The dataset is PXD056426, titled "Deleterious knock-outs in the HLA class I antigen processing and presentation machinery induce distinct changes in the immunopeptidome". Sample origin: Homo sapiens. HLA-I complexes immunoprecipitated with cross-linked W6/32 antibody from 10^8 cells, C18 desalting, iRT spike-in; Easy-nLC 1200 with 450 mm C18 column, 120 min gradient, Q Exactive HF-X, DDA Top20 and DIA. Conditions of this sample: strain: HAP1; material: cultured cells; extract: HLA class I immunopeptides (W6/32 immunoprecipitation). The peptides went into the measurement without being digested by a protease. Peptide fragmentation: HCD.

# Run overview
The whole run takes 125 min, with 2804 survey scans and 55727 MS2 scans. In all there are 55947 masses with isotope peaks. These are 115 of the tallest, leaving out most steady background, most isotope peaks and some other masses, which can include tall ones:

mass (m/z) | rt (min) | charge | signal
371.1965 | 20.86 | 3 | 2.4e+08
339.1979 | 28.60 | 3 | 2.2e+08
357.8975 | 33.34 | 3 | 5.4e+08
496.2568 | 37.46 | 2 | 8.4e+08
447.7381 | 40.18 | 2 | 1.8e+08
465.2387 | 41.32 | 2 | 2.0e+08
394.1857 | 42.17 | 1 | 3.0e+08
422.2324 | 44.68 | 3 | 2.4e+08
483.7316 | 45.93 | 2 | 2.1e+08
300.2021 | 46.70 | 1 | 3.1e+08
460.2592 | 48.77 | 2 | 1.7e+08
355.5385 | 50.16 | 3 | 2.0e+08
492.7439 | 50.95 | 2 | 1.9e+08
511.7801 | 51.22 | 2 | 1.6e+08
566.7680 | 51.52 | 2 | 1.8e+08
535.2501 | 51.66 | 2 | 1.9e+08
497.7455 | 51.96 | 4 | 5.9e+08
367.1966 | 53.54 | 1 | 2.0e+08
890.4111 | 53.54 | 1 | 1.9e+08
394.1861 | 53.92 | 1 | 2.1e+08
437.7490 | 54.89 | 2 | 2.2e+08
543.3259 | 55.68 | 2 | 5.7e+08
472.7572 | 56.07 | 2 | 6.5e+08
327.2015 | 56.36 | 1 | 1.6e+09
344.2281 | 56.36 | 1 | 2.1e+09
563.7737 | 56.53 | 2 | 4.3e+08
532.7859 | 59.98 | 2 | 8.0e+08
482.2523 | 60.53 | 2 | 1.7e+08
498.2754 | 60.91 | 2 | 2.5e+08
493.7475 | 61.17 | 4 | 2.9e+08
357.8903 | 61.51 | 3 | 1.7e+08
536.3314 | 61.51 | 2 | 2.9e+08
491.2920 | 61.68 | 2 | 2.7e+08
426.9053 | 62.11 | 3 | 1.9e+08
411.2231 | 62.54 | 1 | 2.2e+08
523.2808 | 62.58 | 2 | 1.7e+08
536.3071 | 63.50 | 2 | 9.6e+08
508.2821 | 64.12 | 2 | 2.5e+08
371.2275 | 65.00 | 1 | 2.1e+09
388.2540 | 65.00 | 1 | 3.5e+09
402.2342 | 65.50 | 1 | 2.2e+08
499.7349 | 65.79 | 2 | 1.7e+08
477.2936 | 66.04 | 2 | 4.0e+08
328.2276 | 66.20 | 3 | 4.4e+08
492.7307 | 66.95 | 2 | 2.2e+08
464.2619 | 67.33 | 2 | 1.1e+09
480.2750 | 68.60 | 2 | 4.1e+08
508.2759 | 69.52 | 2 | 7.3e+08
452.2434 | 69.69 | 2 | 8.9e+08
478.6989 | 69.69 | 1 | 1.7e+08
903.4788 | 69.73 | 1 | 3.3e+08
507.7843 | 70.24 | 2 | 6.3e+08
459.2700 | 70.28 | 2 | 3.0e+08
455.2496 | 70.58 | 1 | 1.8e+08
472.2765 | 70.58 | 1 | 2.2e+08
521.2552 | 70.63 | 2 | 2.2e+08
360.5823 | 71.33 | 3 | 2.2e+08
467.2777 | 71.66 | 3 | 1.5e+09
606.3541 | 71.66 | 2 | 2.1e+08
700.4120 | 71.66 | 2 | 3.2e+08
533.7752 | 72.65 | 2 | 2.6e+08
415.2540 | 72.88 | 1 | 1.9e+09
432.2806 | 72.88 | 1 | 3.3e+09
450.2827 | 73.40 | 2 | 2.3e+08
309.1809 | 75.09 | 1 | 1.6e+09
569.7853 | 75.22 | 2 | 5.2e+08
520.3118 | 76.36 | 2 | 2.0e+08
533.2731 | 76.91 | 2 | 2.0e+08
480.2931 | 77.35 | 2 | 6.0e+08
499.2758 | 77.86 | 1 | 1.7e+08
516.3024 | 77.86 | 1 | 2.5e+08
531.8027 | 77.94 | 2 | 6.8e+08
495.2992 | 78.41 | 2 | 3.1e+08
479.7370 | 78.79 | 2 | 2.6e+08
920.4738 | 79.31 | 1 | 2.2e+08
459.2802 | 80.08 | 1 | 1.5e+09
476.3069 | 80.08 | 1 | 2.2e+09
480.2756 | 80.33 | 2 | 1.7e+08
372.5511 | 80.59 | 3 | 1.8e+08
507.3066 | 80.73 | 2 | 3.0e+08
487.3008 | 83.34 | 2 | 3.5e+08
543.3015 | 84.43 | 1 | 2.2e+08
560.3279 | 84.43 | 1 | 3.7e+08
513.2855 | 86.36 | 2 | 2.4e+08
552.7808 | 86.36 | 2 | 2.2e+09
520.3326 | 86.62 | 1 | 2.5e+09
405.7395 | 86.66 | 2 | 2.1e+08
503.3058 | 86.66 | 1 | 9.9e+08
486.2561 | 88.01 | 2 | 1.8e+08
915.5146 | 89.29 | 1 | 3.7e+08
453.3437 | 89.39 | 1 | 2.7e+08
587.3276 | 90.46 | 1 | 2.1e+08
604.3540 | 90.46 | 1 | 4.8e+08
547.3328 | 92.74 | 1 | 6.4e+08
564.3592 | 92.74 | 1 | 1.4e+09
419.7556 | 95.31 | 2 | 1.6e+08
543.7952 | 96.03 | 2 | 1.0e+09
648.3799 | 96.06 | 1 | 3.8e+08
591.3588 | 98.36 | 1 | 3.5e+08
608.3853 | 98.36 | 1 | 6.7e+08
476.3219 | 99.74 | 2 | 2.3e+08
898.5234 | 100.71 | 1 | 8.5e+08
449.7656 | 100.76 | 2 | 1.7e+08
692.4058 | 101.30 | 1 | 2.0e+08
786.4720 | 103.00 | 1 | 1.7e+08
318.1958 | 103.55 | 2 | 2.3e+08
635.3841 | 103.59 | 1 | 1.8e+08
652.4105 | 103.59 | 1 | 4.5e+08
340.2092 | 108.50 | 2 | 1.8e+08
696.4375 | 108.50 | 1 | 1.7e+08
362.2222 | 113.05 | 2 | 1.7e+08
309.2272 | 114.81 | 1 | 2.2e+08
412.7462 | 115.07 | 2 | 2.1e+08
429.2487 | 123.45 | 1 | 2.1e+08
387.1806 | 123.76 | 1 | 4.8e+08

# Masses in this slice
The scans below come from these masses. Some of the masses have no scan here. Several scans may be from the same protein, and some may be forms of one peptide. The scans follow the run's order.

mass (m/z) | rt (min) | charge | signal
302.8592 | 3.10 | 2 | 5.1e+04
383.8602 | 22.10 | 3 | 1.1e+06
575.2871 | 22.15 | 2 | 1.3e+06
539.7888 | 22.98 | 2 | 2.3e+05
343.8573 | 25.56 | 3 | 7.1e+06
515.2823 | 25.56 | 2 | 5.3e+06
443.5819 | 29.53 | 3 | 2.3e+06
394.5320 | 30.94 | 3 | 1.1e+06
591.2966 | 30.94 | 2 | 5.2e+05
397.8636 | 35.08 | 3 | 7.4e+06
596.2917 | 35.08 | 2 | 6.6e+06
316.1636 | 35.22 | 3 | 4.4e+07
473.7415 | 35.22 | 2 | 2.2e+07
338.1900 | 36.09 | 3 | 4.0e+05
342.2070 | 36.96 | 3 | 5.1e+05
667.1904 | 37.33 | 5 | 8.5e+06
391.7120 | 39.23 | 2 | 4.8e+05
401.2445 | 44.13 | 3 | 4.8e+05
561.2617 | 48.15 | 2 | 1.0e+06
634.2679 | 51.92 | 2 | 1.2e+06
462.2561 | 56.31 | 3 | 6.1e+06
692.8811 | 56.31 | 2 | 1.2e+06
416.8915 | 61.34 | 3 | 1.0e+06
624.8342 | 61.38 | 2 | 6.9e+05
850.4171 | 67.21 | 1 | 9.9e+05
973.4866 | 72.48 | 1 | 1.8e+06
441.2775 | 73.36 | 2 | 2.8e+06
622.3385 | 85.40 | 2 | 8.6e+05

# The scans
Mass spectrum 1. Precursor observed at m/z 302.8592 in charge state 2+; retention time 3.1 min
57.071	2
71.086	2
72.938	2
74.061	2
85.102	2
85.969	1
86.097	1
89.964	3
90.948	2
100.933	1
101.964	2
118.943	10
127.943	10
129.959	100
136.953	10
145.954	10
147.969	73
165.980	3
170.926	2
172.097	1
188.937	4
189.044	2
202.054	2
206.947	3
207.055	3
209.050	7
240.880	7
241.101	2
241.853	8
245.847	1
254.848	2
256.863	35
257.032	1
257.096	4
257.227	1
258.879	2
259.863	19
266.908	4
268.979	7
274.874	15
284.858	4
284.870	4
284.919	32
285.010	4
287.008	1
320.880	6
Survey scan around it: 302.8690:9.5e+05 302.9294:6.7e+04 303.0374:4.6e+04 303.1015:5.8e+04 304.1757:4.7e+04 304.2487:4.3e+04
Ion assignments: no assignments
Suggested sequence: unknown

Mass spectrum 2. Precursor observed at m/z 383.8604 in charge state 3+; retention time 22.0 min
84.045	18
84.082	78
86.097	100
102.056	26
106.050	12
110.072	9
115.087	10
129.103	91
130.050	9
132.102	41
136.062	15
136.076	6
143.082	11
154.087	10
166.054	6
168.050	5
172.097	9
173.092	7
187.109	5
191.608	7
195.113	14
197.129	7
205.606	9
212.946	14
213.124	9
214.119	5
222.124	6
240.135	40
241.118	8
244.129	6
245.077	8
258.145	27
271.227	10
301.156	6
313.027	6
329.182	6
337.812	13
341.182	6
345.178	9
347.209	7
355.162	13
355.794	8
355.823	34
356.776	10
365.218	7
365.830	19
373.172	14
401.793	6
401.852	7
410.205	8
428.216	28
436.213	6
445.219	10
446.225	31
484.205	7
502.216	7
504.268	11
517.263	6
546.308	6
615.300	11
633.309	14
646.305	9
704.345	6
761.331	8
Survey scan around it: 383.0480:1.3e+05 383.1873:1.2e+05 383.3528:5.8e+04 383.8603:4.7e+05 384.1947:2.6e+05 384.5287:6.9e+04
Ion assignments:
* 84.045 = immonium E-H2O
* 84.082 = immonium K-NH3
* 86.097 = immonium L/I
* 102.056 = immonium E
* 132.102 = y1
* 173.092 = b3++
* 240.135 = b2-H2O
* 241.118 = b2-NH3
* 258.145 = b2
* 329.182 = AEK internal
* 345.178 = b3
* 355.162 = EKD-H2O internal
* 373.172 = EKD internal
* 428.216 = b4-H2O
* 436.213 = b8-H2O++
* 445.219 = b8++
* 446.225 = b4
* 502.216 = EKDE internal
* 504.268 = y4
* 517.263 = b5
* 615.300 = y5-H2O
* 633.309 = y5
* 646.305 = b6
* 704.345 = y6
Suggested sequence: KESTAEKDEL
Assignment confidence: 99%
From: Endoplasmin (HSP90B1, P14625) (or a close relative)

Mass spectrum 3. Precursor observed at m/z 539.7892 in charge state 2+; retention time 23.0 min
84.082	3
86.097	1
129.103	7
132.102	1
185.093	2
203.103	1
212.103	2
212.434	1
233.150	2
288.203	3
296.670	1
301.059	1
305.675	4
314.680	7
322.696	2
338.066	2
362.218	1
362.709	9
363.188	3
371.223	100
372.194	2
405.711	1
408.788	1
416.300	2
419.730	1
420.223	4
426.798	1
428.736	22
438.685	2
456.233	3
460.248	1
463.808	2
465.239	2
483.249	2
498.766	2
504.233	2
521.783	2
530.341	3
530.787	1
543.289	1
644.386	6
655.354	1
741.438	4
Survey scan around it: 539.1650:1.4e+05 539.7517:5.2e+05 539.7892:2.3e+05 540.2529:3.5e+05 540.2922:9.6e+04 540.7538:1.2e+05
Ion assignments: no assignments
Suggested sequence: unknown

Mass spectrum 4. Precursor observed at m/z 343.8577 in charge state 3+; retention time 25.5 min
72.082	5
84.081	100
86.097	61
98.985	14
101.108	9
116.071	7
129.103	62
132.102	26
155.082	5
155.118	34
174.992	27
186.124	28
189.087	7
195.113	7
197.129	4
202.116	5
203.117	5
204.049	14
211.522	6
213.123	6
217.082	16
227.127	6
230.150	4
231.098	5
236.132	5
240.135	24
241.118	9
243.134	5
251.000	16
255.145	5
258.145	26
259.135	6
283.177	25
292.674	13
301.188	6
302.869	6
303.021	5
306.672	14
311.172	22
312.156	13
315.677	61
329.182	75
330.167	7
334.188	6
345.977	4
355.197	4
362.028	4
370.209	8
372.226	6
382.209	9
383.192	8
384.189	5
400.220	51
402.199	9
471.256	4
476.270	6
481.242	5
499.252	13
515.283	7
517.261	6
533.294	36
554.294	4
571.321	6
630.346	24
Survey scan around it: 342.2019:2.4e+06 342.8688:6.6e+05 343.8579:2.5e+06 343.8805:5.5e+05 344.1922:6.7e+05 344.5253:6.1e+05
Ion assignments:
* 84.081 = immonium K-NH3
* 86.097 = immonium L/I
* 101.108 = a1
* 132.102 = y1
* 155.082 = PG internal
* 186.124 = GK internal
* 189.087 = SE-CO internal
* 217.082 = SE internal
* 230.150 = a2
* 240.135 = b2-H2O
* 241.118 = b2-NH3
* 243.134 = y2-H2O
* 258.145 = b2
* 283.177 = PGK internal
* 301.188 = a3
* 306.672 = y6-H2O++
* 311.172 = b3-H2O
* 312.156 = b3-NH3
* 315.677 = y6++
* 329.182 = b3
* 330.167 = y3-H2O
* 370.209 = PGKS internal
* 372.226 = a4
* 382.209 = b4-H2O
* 383.192 = b4-NH3
* 400.220 = b4
* 402.199 = GKSE internal
* 476.270 = y4
* 499.252 = PGKSE internal
* 515.283 = y5-H2O
* 533.294 = y5
* 554.294 = b6
* 630.346 = y6
Suggested sequence: KEAAPGKSEL
Assignment confidence: 99%
From: Little elongation complex subunit 1 (ICE1, Q9Y2F5)

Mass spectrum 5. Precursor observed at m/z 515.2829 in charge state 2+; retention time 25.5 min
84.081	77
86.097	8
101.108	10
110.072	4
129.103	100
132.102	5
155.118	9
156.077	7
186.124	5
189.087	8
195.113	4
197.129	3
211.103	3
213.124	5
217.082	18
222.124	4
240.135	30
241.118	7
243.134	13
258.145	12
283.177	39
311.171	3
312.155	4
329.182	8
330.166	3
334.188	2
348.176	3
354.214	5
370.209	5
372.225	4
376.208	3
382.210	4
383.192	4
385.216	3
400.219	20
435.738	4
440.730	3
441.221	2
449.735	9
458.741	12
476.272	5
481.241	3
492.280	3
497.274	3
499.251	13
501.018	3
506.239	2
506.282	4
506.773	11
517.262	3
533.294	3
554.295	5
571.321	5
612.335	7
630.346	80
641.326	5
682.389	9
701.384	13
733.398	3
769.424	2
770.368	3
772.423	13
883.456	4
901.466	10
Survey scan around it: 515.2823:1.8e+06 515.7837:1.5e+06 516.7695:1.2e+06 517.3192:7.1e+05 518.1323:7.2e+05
Same neutral mass as scan 4, at another charge and at about the same time. Recurring here: that scan's b2, b3, b4, b6, y1, y4, y5 and y6.
Ion assignments:
* 84.081 = immonium K-NH3
* 86.097 = immonium L/I
* 101.108 = a1
* 132.102 = y1
* 186.124 = GK internal
* 189.087 = SE-CO internal
* 217.082 = SE internal
* 240.135 = b2-H2O
* 241.118 = b2-NH3
* 243.134 = y2-H2O
* 258.145 = b2
* 283.177 = PGK internal
* 311.171 = b3-H2O
* 312.155 = b3-NH3
* 329.182 = b3
* 330.166 = y3-H2O
* 348.176 = y3
* 354.214 = APGK internal
* 370.209 = PGKS internal
* 372.225 = a4
* 376.208 = b8-H2O++
* 382.210 = b4-H2O
* 383.192 = b4-NH3
* 385.216 = b8++
* 400.219 = b4
* 440.730 = b9-H2O++
* 441.221 = b9-NH3++
* 449.735 = b9++
* 476.272 = y4
* 497.274 = b5
* 499.251 = PGKSE internal
* 506.282 = precursor-H2O++
* 506.773 = precursor-NH3++
* 533.294 = y5
* 554.295 = b6
* 612.335 = y6-H2O
* 630.346 = y6
* 682.389 = b7
* 701.384 = y7
* 769.424 = b8
* 772.423 = y8
* 883.456 = y9-H2O
* 901.466 = y9
Suggested sequence: KEAAPGKSEL
Assignment confidence: 99%
From: Little elongation complex subunit 1 (ICE1, Q9Y2F5)

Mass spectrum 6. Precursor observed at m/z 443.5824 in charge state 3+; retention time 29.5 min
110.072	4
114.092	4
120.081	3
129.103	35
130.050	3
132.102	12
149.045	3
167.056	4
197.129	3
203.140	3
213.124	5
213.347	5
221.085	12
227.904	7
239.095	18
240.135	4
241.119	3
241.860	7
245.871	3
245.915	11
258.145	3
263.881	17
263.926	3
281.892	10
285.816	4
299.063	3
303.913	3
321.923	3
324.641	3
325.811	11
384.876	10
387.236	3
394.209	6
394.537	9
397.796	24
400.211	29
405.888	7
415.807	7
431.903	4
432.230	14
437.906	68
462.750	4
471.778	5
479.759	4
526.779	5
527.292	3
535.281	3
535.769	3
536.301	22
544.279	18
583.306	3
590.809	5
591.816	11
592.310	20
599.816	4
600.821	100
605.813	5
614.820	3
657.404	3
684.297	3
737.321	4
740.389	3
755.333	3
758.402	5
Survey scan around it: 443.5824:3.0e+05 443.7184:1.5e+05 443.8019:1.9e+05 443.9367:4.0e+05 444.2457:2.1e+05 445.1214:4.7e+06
Ion assignments:
* 114.092 = y1-H2O
* 132.102 = y1
* 240.135 = b2-H2O
* 241.119 = b2-NH3
* 258.145 = b2
* 437.906 = precursor-NH3+++
* 462.750 = b7-NH3++
* 471.778 = y7++
* 526.779 = b8-NH3++
* 527.292 = y4-NH3
* 536.301 = y8++
* 590.809 = b9-NH3++
* 591.816 = y9-H2O++
* 592.310 = y9-NH3++
* 600.821 = y9++
* 657.404 = y5
Suggested sequence: KEEREIRQQL
Assignment confidence: 99%
From: Splicing factor 3B subunit 1 (SF3B1, O75533)

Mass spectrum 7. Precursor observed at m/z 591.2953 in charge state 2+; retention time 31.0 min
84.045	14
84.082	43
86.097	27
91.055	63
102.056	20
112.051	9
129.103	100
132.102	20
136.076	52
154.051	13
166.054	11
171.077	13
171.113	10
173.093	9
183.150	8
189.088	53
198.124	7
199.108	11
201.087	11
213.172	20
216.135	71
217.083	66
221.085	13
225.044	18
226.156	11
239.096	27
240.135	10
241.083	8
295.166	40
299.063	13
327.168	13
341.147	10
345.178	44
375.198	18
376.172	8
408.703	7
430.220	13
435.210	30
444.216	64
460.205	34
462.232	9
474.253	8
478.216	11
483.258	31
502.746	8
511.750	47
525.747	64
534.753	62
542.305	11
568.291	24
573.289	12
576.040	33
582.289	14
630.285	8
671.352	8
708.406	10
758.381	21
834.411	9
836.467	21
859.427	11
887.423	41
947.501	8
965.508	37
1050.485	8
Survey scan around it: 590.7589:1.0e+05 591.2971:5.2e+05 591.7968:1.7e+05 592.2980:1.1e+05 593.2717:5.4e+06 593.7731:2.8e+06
Ion assignments:
* 84.045 = immonium E-H2O
* 84.082 = immonium K-NH3
* 86.097 = immonium L/I
* 102.056 = immonium E
* 132.102 = y1
* 136.076 = immonium Y
* 189.088 = a2
* 217.083 = b2
* 295.166 = y2
* 435.210 = b7-H2O++
* 444.216 = b7++
* 474.253 = y7-H2O++
* 483.258 = y7++
* 525.747 = b8++
* 542.305 = EQRK internal
* 582.289 = precursor-H2O++
* 630.285 = b5
* 708.406 = y5
* 758.381 = b6
* 836.467 = y6
* 859.427 = a7
* 887.423 = b7
* 947.501 = y7-H2O
* 965.508 = y7
* 1050.485 = b8
Suggested sequence: SEEQRKEYL
Assignment confidence: 99%
From: Tyrosine-protein kinase BAZ1B (BAZ1B, Q9UIG0)

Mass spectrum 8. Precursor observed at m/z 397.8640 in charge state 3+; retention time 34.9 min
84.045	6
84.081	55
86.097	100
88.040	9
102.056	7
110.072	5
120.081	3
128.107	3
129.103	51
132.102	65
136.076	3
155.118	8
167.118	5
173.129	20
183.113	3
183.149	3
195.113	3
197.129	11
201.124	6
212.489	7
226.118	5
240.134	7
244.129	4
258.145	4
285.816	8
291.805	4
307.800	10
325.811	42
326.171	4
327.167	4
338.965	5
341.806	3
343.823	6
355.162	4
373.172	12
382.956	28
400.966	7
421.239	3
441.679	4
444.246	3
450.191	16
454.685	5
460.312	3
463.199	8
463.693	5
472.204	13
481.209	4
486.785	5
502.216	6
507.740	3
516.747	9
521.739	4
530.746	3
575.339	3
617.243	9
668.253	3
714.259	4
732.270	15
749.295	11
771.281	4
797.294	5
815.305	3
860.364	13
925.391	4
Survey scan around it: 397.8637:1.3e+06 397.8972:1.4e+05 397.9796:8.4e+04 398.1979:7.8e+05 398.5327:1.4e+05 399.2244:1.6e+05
Ion assignments:
* 84.045 = immonium E-H2O
* 84.081 = immonium K-NH3
* 86.097 = immonium L/I
* 88.040 = immonium D
* 102.056 = immonium E
* 132.102 = y1
* 240.134 = b2-H2O
* 258.145 = b2
* 355.162 = b3-H2O
* 373.172 = b3
* 444.246 = DKTV internal
* 460.312 = y4
* 472.204 = b8-H2O++
* 481.209 = b8++
* 502.216 = b4
* 521.739 = b9-H2O++
* 530.746 = b9++
* 575.339 = y5
* 617.243 = b5
* 714.259 = b6-H2O
* 732.270 = b6
* 860.364 = b7
Suggested sequence: KEDEDDKTVL
Assignment confidence: 99%
From: Endoplasmin (HSP90B1, P14625) (or a close relative)

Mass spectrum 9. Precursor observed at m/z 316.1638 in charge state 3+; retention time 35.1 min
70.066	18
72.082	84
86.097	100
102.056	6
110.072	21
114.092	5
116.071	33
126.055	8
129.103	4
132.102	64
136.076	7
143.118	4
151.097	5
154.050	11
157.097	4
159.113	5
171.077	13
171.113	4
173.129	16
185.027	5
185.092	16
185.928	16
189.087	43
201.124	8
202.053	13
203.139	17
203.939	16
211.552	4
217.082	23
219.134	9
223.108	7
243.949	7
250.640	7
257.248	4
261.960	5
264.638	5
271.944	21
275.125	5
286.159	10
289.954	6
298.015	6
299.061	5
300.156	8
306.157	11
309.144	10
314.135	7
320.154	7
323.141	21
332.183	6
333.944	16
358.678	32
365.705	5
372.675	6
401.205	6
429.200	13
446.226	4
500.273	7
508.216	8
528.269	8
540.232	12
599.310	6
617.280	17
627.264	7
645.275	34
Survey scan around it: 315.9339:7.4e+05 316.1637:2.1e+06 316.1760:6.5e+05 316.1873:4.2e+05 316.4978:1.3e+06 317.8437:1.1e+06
Ion assignments:
* 70.066 = immonium P
* 72.082 = immonium V
* 86.097 = immonium L/I
* 102.056 = immonium E
* 110.072 = immonium H
* 114.092 = y1-H2O
* 132.102 = y1
* 143.118 = VA-CO internal
* 171.113 = VA internal
* 189.087 = a2
* 203.139 = y2
* 217.082 = b2
* 275.125 = HH internal
* 314.135 = b6-H2O++
* 323.141 = b6++
* 365.705 = y7++
* 372.675 = b7++
* 429.200 = GPHH internal
* 508.216 = b5
* 617.280 = a6
* 627.264 = b6-H2O
* 645.275 = b6
Suggested sequence: SEGPHHVAL
Assignment confidence: 95%
From: Dynamin-like GTPase OPA1, mitochondrial (OPA1, O60313)

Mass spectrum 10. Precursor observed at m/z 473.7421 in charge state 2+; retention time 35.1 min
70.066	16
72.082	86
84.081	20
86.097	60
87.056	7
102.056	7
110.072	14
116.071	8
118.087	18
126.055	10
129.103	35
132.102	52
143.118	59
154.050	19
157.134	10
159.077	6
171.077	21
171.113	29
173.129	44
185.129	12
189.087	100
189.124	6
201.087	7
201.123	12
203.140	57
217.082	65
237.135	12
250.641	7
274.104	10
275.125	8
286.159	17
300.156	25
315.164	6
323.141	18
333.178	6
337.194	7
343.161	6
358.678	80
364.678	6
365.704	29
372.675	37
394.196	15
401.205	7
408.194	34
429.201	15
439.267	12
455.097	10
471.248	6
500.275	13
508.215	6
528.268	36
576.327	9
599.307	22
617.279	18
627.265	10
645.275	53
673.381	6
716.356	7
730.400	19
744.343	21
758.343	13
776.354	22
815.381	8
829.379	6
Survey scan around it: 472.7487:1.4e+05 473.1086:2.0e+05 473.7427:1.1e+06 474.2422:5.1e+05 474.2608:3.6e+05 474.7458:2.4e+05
The same neutral mass as scan 9, at another charge and at about the same time. Recurring here: that scan's b2, b5, b6, b6++, b7++, y1, y2 and y7++.
Ion assignments:
* 70.066 = immonium P
* 72.082 = immonium V
* 86.097 = immonium L/I
* 102.056 = immonium E
* 110.072 = immonium H
* 132.102 = y1
* 143.118 = VA-CO internal
* 171.113 = VA internal
* 185.129 = y2-H2O
* 189.087 = a2
* 203.140 = y2
* 217.082 = b2
* 237.135 = HV internal
* 274.104 = b3
* 275.125 = HH internal
* 323.141 = b6++
* 337.194 = y6++
* 365.704 = y7++
* 372.675 = b7++
* 408.194 = b8++
* 429.201 = GPHH internal
* 439.267 = y4
* 471.248 = PHHV internal
* 508.215 = b5
* 576.327 = y5
* 617.279 = a6
* 627.265 = b6-H2O
* 645.275 = b6
* 673.381 = y6
* 730.400 = y7
* 744.343 = b7
* 815.381 = b8
Suggested sequence: SEGPHHVAL
Assignment confidence: 99%
From: Dynamin-like GTPase OPA1, mitochondrial (OPA1, O60313)

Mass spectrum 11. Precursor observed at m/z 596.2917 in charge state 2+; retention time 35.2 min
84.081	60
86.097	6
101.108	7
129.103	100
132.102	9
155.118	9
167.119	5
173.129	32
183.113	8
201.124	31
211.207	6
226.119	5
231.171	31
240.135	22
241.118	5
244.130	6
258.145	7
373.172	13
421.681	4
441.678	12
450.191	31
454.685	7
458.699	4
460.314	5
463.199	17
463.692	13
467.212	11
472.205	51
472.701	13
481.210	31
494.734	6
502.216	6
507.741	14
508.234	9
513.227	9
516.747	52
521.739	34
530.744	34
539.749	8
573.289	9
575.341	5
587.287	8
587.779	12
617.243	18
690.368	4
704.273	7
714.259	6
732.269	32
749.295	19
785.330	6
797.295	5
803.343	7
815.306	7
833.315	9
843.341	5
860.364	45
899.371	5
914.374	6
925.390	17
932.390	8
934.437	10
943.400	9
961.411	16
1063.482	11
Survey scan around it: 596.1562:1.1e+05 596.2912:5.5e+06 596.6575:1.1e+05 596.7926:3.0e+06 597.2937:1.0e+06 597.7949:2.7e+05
The same neutral mass as scan 8, in a different charge state and at about the same time. Shared peaks include that scan's b5, b6, b7, b8++, b9++, y1, y4 and y5.
Ion assignments:
* 84.081 = immonium K-NH3
* 86.097 = immonium L/I
* 101.108 = a1
* 132.102 = y1
* 173.129 = TV-CO internal
* 183.113 = TV-H2O internal
* 201.124 = TV internal
* 231.171 = y2
* 240.135 = b2-H2O
* 241.118 = b2-NH3
* 244.130 = DK internal
* 258.145 = b2
* 373.172 = b3
* 421.681 = b7-H2O++
* 460.314 = y4
* 472.205 = b8-H2O++
* 472.701 = b8-NH3++
* 481.210 = b8++
* 502.216 = b4
* 521.739 = b9-H2O++
* 530.744 = b9++
* 575.341 = y5
* 587.287 = precursor-H2O++
* 587.779 = precursor-NH3++
* 617.243 = b5
* 690.368 = y6
* 704.273 = a6
* 714.259 = b6-H2O
* 732.269 = b6
* 843.341 = b7-NH3
* 860.364 = b7
* 934.437 = y8
* 943.400 = b8-H2O
* 961.411 = b8
* 1063.482 = y9
Suggested sequence: KEDEDDKTVL
Assignment confidence: 99%
From: Endoplasmin (HSP90B1, P14625) (or a close relative)

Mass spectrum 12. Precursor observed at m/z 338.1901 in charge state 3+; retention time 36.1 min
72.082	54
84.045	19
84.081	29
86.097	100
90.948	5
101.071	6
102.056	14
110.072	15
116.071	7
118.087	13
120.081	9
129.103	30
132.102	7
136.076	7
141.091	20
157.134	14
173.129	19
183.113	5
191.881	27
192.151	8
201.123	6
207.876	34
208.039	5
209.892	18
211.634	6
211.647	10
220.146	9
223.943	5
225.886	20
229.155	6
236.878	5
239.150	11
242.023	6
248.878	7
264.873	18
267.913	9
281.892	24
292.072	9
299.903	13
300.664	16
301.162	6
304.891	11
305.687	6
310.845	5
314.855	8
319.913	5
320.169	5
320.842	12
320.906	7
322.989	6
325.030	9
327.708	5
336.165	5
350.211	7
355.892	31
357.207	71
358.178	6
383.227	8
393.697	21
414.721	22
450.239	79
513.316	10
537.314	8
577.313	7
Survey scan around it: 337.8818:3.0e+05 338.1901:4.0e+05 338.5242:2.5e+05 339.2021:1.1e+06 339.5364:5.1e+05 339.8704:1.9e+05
Ion assignments:
* 86.097 = immonium L/I
* 132.102 = y1
* 157.134 = a2
* 229.155 = y2
* 357.207 = y6++
* 414.721 = y7++
* 450.239 = y8++
Suggested sequence: LADGRDRPL
Assignment confidence: 99%
From: Signal-induced proliferation-associated 1-like protein 3 (SIPA1L3, O60292)

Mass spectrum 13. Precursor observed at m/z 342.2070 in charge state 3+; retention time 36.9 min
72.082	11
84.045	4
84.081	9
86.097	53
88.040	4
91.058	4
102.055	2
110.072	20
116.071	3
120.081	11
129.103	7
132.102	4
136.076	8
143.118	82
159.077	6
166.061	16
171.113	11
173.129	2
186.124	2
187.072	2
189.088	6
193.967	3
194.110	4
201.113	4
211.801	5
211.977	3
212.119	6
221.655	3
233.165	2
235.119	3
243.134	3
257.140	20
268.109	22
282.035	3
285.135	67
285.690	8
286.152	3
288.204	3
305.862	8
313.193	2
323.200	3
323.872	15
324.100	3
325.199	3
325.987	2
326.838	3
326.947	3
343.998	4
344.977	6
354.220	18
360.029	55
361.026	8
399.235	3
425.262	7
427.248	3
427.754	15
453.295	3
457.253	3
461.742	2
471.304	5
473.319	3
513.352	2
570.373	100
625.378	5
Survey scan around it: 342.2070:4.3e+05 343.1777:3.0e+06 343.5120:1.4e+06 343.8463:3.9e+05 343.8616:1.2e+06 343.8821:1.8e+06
Ion assignments:
* 72.082 = immonium V
* 84.081 = immonium K-NH3
* 86.097 = immonium L/I
* 110.072 = immonium H
* 120.081 = immonium F
* 143.118 = a2
* 171.113 = b2
* 235.119 = HP internal
* 257.140 = FH-CO internal
* 285.135 = FH internal
* 285.690 = y5++
* 323.200 = y8+++
* 325.199 = PAR internal
* 354.220 = y6++
* 427.754 = y7++
* 453.295 = PARK internal
* 473.319 = y4
* 570.373 = y5
Suggested sequence: GLFHPARKV
Assignment confidence: 98%
From: Splicing factor 3B subunit 1 (SF3B1, O75533)

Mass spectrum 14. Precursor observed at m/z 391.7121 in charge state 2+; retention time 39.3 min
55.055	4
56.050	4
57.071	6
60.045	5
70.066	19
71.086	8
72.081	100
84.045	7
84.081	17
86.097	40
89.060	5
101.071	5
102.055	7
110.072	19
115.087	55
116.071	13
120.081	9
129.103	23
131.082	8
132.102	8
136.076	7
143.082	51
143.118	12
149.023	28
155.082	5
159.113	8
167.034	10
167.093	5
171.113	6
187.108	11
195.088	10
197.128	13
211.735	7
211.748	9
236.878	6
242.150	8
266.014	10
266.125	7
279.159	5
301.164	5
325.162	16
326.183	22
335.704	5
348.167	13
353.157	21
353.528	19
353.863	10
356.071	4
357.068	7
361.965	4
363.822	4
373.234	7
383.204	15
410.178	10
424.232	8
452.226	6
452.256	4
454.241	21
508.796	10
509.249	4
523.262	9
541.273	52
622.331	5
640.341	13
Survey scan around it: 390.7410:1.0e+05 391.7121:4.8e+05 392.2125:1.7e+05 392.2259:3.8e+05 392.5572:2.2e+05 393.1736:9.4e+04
Ion assignments:
* 60.045 = immonium S
* 72.081 = immonium V
* 86.097 = immonium L/I
* 110.072 = immonium H
* 115.087 = a2
* 132.102 = y1
* 143.082 = b2
* 159.113 = VS-CO internal
* 167.093 = GH-CO internal
* 171.113 = y2-H2O
* 187.108 = VS internal
* 195.088 = GH internal
* 242.150 = b3
* 266.125 = AGH internal
* 326.183 = y3
* 353.157 = SAGH internal
* 383.204 = y4
* 454.241 = y5
* 523.262 = y6-H2O
* 541.273 = y6
* 622.331 = y7-H2O
* 640.341 = y7
Suggested sequence: AAVSAGHGL
Assignment confidence: 99%
From: Core histone macro-H2A.1 (MACROH2A1, O75367)

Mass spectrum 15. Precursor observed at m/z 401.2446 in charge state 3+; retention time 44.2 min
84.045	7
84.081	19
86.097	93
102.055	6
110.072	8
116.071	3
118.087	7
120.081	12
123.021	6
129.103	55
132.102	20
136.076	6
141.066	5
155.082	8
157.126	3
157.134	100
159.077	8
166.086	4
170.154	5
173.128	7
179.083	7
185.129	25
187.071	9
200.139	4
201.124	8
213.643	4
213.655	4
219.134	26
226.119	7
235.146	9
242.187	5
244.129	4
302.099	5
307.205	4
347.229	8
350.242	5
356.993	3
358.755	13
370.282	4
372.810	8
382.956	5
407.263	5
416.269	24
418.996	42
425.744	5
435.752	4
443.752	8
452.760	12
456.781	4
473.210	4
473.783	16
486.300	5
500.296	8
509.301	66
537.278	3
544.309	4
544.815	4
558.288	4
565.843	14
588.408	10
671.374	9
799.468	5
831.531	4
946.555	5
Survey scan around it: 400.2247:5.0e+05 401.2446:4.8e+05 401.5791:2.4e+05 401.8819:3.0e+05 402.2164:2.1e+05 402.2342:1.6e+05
Ion assignments:
* 84.081 = immonium K-NH3
* 86.097 = immonium L/I
* 132.102 = y1
* 157.134 = a2
* 159.077 = AD-CO internal
* 185.129 = b2
* 187.071 = AD internal
* 201.124 = y2-H2O
* 219.134 = y2
* 242.187 = KL internal
* 244.129 = DK internal
* 302.099 = ADD internal
* 347.229 = y3
* 350.242 = y6-NH3++
* 358.755 = y6++
* 370.282 = KKL internal
* 407.263 = y7-H2O++
* 416.269 = y7++
* 473.783 = y8++
* 500.296 = y9-H2O++
* 509.301 = y9++
* 565.843 = y10++
* 588.408 = y5
* 831.531 = y7
* 946.555 = y8
Suggested sequence: ALADDKKLKSI
Assignment confidence: 99%
From: Core histone macro-H2A.1 (MACROH2A1, O75367)

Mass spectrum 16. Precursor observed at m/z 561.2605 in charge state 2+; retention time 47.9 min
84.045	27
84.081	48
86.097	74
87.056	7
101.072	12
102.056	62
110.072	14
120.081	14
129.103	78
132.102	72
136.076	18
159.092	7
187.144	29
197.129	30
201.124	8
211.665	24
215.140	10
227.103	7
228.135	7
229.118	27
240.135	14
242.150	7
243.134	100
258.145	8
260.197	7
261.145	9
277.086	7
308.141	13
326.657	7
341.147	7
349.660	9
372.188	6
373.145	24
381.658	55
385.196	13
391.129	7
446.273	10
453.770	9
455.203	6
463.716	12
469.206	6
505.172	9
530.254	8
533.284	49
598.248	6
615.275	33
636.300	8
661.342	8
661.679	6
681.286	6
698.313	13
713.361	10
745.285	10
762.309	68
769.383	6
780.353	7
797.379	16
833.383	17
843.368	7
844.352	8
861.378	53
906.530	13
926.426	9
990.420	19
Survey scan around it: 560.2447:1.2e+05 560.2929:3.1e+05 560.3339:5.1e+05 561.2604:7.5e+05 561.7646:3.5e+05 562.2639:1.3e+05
Ion assignments:
* 84.045 = immonium E-H2O
* 84.081 = immonium K-NH3
* 86.097 = immonium L/I
* 87.056 = immonium N
* 102.056 = immonium E
* 132.102 = y1
* 201.124 = VE-CO internal
* 229.118 = VE internal
* 240.135 = b2-H2O
* 243.134 = y2-H2O
* 258.145 = b2
* 261.145 = y2
* 277.086 = EM(+15.99) internal
* 308.141 = b5++
* 372.188 = b3
* 373.145 = b6-NH3++
* 381.658 = b6++
* 391.129 = NEM(+15.99) internal
* 469.206 = b4-NH3
* 505.172 = NNEM(+15.99) internal
* 598.248 = b5-NH3
* 615.275 = b5
* 698.313 = b6-CH4SO
* 745.285 = b6-NH3
* 762.309 = b6
* 797.379 = b7-CH4SO
* 833.383 = a7
* 843.368 = b7-H2O
* 844.352 = b7-NH3
* 861.378 = b7
* 926.426 = b8-CH4SO
* 990.420 = b8
Suggested sequence: KENNEM(+15.99)VEL
Assignment confidence: 99%
From: Protein bicaudal D homolog 1 (BICD1, Q96G01)

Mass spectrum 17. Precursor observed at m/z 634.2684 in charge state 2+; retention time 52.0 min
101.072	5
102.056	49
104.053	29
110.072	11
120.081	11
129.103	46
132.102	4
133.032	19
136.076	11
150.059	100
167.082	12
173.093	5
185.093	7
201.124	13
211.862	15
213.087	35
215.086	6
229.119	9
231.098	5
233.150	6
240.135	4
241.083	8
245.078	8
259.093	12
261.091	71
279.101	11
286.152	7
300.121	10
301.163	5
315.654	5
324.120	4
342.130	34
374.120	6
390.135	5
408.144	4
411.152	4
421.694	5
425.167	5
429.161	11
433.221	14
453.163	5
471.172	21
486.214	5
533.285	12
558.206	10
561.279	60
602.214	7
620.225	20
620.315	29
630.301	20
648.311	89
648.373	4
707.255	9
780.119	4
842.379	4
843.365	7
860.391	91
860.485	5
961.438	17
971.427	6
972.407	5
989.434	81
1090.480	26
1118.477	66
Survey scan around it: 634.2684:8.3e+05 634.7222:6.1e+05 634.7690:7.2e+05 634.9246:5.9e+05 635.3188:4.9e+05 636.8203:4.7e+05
Ion assignments:
* 101.072 = immonium Q
* 102.056 = immonium E
* 104.053 = immonium M
* 120.081 = immonium F
* 150.059 = y1
* 167.082 = SP-H2O internal
* 185.093 = SP internal
* 213.087 = PD internal
* 231.098 = EE-CO internal
* 241.083 = EE-H2O internal
* 245.078 = DE internal
* 259.093 = EE internal
* 261.091 = y2-H2O
* 279.101 = y2
* 286.152 = b2
* 300.121 = SPD internal
* 315.654 = b5-H2O++
* 324.120 = PDE-H2O internal
* 342.130 = PDE internal
* 374.120 = DEE internal
* 390.135 = y3-H2O
* 408.144 = y3
* 421.694 = b7-H2O++
* 429.161 = SPDE internal
* 433.221 = b3
* 471.172 = PDEE internal
* 486.214 = b8-H2O++
* 533.285 = a4
* 561.279 = b4
* 602.214 = y5-H2O
* 620.225 = y5
* 620.315 = a5
* 630.301 = b5-H2O
* 648.311 = b5
* 707.255 = y6
* 842.379 = b7-H2O
* 843.365 = b7-NH3
* 860.391 = b7
* 961.438 = a8
* 971.427 = b8-H2O
* 972.407 = b8-NH3
* 989.434 = b8
* 1090.480 = a9
* 1118.477 = b9
Suggested sequence: REFQSPDEEM
Assignment confidence: 99%
From: Splicing factor 3B subunit 1 (SF3B1, O75533)

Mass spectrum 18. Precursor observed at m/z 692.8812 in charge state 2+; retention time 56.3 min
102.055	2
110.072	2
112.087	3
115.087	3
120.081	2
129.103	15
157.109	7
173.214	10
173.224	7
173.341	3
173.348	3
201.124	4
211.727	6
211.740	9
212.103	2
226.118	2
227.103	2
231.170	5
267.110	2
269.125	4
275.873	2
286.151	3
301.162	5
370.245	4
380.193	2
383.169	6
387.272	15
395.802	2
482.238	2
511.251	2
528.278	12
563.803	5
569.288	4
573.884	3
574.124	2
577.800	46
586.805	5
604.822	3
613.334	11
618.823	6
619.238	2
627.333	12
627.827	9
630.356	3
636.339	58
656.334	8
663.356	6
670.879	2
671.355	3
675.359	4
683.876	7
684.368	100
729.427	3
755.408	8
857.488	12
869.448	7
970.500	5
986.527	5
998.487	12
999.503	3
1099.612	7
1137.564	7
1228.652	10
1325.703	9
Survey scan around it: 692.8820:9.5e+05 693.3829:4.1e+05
Ion assignments:
* 102.055 = immonium E
* 112.087 = immonium R-NH3
* 231.170 = y2
* 269.125 = b2-NH3
* 286.151 = b2
* 370.245 = y3-NH3
* 387.272 = y3
* 511.251 = b4-NH3
* 528.278 = b4
* 569.288 = b9-NH3++
* 577.800 = b9++
* 613.334 = y5-NH3
* 618.823 = b10-NH3++
* 627.333 = b10++
* 630.356 = y5
* 656.334 = b5
* 683.876 = precursor-H2O++
* 684.368 = precursor-NH3++
* 729.427 = y6
* 755.408 = b6
* 857.488 = y7
* 869.448 = b7
* 970.500 = a8
* 986.527 = y8
* 998.487 = b8
* 1099.612 = y9
* 1137.564 = b9-NH3
* 1228.652 = y10
Suggested sequence: REIEQVNERVL
Assignment confidence: 99%
From: TCF3 fusion partner (TFPT, P0C1Z6)

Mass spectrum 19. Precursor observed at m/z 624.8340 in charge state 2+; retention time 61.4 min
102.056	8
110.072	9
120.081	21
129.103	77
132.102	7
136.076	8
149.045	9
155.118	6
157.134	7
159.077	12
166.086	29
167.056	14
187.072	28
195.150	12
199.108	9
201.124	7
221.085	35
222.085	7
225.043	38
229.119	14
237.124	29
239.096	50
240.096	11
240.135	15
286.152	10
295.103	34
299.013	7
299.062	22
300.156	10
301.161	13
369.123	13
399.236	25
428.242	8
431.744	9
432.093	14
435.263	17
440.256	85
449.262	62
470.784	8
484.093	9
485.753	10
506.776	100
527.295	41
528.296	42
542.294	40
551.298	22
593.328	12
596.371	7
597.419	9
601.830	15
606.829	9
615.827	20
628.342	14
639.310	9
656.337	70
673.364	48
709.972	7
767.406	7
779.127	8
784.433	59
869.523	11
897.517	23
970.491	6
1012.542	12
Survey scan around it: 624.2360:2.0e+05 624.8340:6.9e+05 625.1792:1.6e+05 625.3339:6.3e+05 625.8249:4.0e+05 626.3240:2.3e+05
Ion assignments:
* 102.056 = immonium E
* 120.081 = immonium F
* 159.077 = DA-CO internal
* 166.086 = y1
* 187.072 = DA internal
* 201.124 = LD-CO internal
* 229.119 = LD internal
* 237.124 = y2
* 286.152 = b2
* 300.156 = LDA internal
* 399.236 = b3
* 440.256 = b7-H2O++
* 449.262 = b7++
* 506.776 = b8++
* 527.295 = b4
* 542.294 = b9++
* 593.328 = y5
* 615.827 = precursor-H2O++
* 628.342 = a5
* 639.310 = b5-NH3
* 656.337 = b5
* 767.406 = b6-NH3
* 784.433 = b6
* 869.523 = a7
* 897.517 = b7
* 1012.542 = b8
Suggested sequence: REIQEKLDAF
Assignment confidence: 99%
From: Dynamin-like GTPase OPA1, mitochondrial (OPA1, O60313)

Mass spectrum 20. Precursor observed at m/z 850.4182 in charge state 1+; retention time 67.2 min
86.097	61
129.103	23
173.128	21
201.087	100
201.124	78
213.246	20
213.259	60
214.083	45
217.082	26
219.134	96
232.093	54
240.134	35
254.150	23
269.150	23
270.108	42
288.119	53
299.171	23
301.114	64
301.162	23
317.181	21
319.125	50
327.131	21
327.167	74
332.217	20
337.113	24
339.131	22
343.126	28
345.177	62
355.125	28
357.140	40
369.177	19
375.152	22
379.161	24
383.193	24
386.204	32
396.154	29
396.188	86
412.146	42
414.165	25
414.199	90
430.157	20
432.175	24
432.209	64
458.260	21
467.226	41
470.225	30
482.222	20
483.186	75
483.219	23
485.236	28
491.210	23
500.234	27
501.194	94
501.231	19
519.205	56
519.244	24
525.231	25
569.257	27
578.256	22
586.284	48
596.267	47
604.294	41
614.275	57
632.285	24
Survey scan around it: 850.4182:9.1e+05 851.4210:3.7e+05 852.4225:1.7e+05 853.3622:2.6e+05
Ion assignments:
* 86.097 = immonium L/I
* 201.087 = b2
* 201.124 = y2-H2O
* 214.083 = SSG-H2O internal
* 219.134 = y2
* 232.093 = SSG internal
* 288.119 = b3
* 319.125 = SSGS internal
* 332.217 = y3
* 345.177 = SGSL internal
* 357.140 = b4-H2O
* 375.152 = b4
* 414.165 = b5-H2O
* 432.175 = b5
* 458.260 = y5-H2O
* 491.210 = a6
* 501.194 = b6-H2O
* 519.205 = b6
* 604.294 = a7
* 614.275 = b7-H2O
* 632.285 = b7
Suggested sequence: AESSGSLSL
Assignment confidence: 99%
From: Vacuolar protein sorting-associated protein 53 homolog (VPS53, Q5VIR6)

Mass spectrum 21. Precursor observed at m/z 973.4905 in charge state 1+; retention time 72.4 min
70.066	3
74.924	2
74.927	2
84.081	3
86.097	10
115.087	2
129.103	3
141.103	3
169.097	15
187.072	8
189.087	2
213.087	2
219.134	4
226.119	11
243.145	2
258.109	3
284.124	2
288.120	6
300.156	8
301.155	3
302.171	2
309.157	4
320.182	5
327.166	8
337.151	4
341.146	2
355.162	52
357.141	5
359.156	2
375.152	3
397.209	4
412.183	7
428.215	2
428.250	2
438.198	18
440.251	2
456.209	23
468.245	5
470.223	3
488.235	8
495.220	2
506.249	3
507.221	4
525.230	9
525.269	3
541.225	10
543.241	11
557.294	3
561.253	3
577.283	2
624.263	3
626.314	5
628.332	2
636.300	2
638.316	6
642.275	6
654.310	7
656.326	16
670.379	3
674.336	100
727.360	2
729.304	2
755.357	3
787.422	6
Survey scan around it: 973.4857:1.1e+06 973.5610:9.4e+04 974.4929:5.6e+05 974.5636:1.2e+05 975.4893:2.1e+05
Ion assignments:
* 70.066 = immonium P
* 86.097 = immonium L/I
* 141.103 = PA-CO internal
* 169.097 = PA internal
* 187.072 = b2
* 189.087 = TS internal
* 219.134 = y2
* 226.119 = PAG internal
* 258.109 = AGE internal
* 288.120 = GET internal
* 300.156 = b3
* 302.171 = y3-H2O
* 320.182 = y3
* 355.162 = PAGE internal
* 359.156 = AGET internal
* 375.152 = GETS internal
* 397.209 = b4
* 440.251 = a5
* 456.209 = PAGET internal
* 468.245 = b5
* 488.235 = y5-H2O
* 506.249 = y5
* 525.269 = b6
* 543.241 = PAGETS internal
* 577.283 = y6
* 626.314 = a7
* 636.300 = b7-H2O
* 654.310 = b7
* 656.326 = y7-H2O
* 674.336 = y7
* 727.360 = a8
* 755.357 = b8
* 787.422 = y8
Suggested sequence: GEIPAGETSL
Assignment confidence: 99%
From: Oncostatin-M-specific receptor subunit beta (OSMR, Q99650)

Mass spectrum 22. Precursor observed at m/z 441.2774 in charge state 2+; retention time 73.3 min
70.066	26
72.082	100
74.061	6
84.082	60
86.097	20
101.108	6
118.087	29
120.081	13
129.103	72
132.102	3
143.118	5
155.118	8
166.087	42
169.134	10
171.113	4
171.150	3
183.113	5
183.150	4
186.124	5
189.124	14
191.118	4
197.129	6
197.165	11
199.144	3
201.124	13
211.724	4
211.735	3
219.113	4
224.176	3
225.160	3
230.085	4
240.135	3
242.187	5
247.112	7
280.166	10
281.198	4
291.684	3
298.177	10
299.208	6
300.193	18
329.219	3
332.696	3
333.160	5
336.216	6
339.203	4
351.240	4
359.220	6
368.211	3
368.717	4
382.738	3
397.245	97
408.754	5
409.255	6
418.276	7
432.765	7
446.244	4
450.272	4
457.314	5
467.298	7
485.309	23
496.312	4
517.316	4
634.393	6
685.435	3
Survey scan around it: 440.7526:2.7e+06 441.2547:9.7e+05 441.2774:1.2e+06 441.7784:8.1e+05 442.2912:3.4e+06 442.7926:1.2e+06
Ion assignments:
* 70.066 = immonium P
* 72.082 = immonium V
* 84.082 = immonium K-NH3
* 86.097 = immonium L/I
* 101.108 = a1
* 132.102 = y1
* 240.135 = b2-H2O
* 291.684 = b5++
* 300.193 = y3
* 329.219 = a3
* 339.203 = b3-H2O
* 368.717 = y7-NH3++
* 397.245 = y4
* 432.765 = precursor-NH3++
* 457.314 = a4
* 467.298 = b4-H2O
* 485.309 = b4
Suggested sequence: KEVKPPAL
Assignment confidence: 75%
From: Protein FAM13C (FAM13C, Q8NE31), if the peptide is right

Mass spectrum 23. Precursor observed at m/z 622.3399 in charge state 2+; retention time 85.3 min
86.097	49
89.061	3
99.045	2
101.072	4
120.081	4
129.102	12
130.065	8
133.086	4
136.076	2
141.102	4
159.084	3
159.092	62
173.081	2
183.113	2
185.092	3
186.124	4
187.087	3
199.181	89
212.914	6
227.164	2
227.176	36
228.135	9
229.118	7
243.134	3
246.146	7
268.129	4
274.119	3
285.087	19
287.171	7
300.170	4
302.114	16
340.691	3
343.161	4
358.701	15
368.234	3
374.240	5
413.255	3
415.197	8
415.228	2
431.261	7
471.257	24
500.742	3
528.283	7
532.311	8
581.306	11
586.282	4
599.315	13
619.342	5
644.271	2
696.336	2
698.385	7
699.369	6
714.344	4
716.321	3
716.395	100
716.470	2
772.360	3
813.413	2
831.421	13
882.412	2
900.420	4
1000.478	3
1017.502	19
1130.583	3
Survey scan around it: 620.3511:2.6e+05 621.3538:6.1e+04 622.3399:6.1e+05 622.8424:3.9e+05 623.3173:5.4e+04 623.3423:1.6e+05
Ion assignments:
* 86.097 = immonium L/I
* 101.072 = immonium Q
* 159.092 = immonium W
* 185.092 = PS internal
* 186.124 = GK internal
* 199.181 = a2
* 227.176 = b2
* 228.135 = y2-H2O
* 229.118 = y2-NH3
* 246.146 = y2
* 274.119 = WD-CO internal
* 287.171 = TGK internal
* 300.170 = LW internal
* 302.114 = WD internal
* 343.161 = PSTG internal
* 358.701 = y7++
* 374.240 = y3
* 413.255 = b3
* 415.197 = LWD internal
* 415.228 = TGKQ internal
* 431.261 = y4
* 471.257 = PSTGK internal
* 500.742 = y9-NH3++
* 528.283 = b4
* 532.311 = y5
* 599.315 = PSTGKQ internal
* 619.342 = y6
* 698.385 = y7-H2O
* 699.369 = y7-NH3
* 716.395 = y7
* 813.413 = b7
* 831.421 = y8
* 1000.478 = y9-NH3
* 1017.502 = y9
* 1130.583 = y10
Suggested sequence: LLWDPSTGKQV
Assignment confidence: 99%
From: Notchless protein homolog 1 (NLE1, Q9NVX2)

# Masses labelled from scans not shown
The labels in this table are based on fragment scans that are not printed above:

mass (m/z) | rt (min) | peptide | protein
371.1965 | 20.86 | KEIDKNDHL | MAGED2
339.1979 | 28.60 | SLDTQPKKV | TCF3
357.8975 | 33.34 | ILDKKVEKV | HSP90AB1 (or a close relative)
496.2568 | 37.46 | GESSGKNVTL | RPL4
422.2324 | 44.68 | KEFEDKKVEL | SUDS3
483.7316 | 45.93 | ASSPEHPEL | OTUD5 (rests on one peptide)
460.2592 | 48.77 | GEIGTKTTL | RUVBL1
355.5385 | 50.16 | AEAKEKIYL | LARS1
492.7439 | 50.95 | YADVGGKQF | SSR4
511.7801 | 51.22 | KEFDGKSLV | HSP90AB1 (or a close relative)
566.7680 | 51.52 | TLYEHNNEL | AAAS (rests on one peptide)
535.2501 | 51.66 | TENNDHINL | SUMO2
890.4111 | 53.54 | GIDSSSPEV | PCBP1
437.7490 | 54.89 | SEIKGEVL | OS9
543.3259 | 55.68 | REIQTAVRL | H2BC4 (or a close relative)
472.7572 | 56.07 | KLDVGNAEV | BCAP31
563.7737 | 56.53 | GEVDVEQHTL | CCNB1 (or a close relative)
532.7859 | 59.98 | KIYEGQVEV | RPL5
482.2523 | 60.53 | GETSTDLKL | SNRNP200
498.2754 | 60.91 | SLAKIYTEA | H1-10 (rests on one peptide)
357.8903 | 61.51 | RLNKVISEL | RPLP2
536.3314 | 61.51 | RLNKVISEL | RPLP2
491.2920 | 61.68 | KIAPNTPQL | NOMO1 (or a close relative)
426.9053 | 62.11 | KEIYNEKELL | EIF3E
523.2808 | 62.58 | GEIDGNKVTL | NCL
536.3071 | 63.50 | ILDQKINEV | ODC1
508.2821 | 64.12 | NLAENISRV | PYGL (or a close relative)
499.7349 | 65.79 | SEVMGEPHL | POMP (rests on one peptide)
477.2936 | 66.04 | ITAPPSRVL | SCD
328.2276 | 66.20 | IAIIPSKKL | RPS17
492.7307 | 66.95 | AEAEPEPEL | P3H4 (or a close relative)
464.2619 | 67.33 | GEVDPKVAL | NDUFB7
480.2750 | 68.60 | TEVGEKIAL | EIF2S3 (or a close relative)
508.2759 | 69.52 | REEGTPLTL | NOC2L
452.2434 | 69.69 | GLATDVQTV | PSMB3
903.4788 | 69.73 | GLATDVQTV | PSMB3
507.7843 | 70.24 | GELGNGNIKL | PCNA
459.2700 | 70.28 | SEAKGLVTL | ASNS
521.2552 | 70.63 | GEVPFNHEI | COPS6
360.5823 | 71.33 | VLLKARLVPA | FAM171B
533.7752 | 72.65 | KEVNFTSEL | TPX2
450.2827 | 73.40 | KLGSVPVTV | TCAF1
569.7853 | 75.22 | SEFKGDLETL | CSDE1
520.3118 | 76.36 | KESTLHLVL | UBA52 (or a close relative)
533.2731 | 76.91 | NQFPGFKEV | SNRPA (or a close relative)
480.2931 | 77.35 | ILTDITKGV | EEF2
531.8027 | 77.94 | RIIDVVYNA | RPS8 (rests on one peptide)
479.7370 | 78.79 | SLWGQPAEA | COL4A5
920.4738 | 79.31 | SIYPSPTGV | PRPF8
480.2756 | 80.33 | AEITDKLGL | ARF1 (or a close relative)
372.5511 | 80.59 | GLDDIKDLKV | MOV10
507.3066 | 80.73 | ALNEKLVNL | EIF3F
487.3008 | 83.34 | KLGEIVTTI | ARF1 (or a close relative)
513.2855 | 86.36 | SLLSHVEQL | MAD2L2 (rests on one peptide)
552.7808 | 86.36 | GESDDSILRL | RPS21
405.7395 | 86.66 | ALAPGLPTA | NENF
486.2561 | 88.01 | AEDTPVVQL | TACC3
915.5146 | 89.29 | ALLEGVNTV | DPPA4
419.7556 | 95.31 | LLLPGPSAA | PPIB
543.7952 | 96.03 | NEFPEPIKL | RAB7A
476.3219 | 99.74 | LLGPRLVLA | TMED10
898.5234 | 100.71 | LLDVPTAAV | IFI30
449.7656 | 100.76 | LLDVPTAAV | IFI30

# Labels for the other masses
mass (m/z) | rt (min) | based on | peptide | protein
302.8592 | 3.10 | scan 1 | no label | -
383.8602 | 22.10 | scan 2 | KESTAEKDEL | HSP90B1 (or a close relative)
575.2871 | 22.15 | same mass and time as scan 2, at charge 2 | KESTAEKDEL | HSP90B1 (or a close relative)
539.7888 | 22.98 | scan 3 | no label | -
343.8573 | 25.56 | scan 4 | KEAAPGKSEL | ICE1
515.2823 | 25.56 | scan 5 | KEAAPGKSEL | ICE1
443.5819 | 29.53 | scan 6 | KEEREIRQQL | SF3B1
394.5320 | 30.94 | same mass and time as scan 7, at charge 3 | SEEQRKEYL | BAZ1B
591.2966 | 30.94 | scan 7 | SEEQRKEYL | BAZ1B
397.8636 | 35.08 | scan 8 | KEDEDDKTVL | HSP90B1 (or a close relative)
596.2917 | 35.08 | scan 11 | KEDEDDKTVL | HSP90B1 (or a close relative)
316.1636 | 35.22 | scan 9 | SEGPHHVAL | OPA1
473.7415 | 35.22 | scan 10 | SEGPHHVAL | OPA1
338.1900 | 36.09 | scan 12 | LADGRDRPL | SIPA1L3
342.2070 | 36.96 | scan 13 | GLFHPARKV | SF3B1
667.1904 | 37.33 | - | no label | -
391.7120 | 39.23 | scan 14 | AAVSAGHGL | MACROH2A1
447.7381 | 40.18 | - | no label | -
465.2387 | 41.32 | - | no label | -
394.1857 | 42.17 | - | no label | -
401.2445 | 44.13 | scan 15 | ALADDKKLKSI | MACROH2A1
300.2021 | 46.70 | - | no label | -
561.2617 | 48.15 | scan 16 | KENNEM(+15.99)VEL | BICD1
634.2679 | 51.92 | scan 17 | REFQSPDEEM | SF3B1
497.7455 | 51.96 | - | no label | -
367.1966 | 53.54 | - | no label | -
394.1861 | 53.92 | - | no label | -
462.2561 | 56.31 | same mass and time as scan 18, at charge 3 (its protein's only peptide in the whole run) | REIEQVNERVL | TFPT (rests on one peptide)
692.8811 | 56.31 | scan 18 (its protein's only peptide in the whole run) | REIEQVNERVL | TFPT (rests on one peptide)
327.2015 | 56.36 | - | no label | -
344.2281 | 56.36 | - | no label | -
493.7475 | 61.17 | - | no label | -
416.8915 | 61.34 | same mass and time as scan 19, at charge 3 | REIQEKLDAF | OPA1
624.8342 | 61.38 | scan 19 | REIQEKLDAF | OPA1
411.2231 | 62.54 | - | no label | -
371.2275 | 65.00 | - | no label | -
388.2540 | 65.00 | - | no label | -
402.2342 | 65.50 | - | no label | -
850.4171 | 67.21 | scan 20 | AESSGSLSL | VPS53
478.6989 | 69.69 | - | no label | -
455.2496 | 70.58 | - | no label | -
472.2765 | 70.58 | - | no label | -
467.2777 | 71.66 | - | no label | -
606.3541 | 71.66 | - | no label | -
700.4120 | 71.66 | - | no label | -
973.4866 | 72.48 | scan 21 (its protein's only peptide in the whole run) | GEIPAGETSL | OSMR (rests on one peptide)
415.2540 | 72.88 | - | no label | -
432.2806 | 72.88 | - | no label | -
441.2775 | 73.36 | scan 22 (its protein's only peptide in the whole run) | KEVKPPAL (uncertain) | FAM13C, if the peptide is right (rests on one peptide)
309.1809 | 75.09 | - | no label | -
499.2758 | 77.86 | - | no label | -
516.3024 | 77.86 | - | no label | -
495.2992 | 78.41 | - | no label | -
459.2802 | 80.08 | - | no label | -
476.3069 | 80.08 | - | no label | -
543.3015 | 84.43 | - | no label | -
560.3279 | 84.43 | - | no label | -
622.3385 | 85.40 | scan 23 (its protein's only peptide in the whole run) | LLWDPSTGKQV | NLE1 (rests on one peptide)
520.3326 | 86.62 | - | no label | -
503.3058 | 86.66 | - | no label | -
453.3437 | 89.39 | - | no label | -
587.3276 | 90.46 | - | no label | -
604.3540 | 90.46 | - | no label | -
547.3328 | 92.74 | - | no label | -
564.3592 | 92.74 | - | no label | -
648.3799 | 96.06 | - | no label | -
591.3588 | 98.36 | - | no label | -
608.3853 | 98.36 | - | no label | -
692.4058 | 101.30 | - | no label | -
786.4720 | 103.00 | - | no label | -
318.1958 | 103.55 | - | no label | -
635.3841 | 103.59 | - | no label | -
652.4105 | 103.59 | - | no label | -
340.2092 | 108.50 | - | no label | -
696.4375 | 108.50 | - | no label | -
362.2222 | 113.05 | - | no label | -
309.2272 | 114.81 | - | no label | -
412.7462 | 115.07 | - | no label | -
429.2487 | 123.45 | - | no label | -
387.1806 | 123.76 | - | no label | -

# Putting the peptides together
- Scans 2, 8 and 11: 2 peptides of Endoplasmin (HSP90B1, P14625). These scans cover residues 702-711 and 794-803 of its 803 residues. Each could also come from a close relative.
- Scans 6, 13 and 17: 3 peptides of Splicing factor 3B subunit 1 (SF3B1, O75533). These scans cover residues 163-172, 775-784 and 1253-1261 of its 1304 residues.
- Scans 9, 10 and 19: 2 peptides of Dynamin-like GTPase OPA1, mitochondrial (OPA1, O60313). These scans cover residues 332-340 and 943-952 of its 960 residues.
- Scans 14 and 15: 2 peptides of Core histone macro-H2A.1 (MACROH2A1, O75367). These scans cover residues 257-265 and 296-306 of its 369 residues.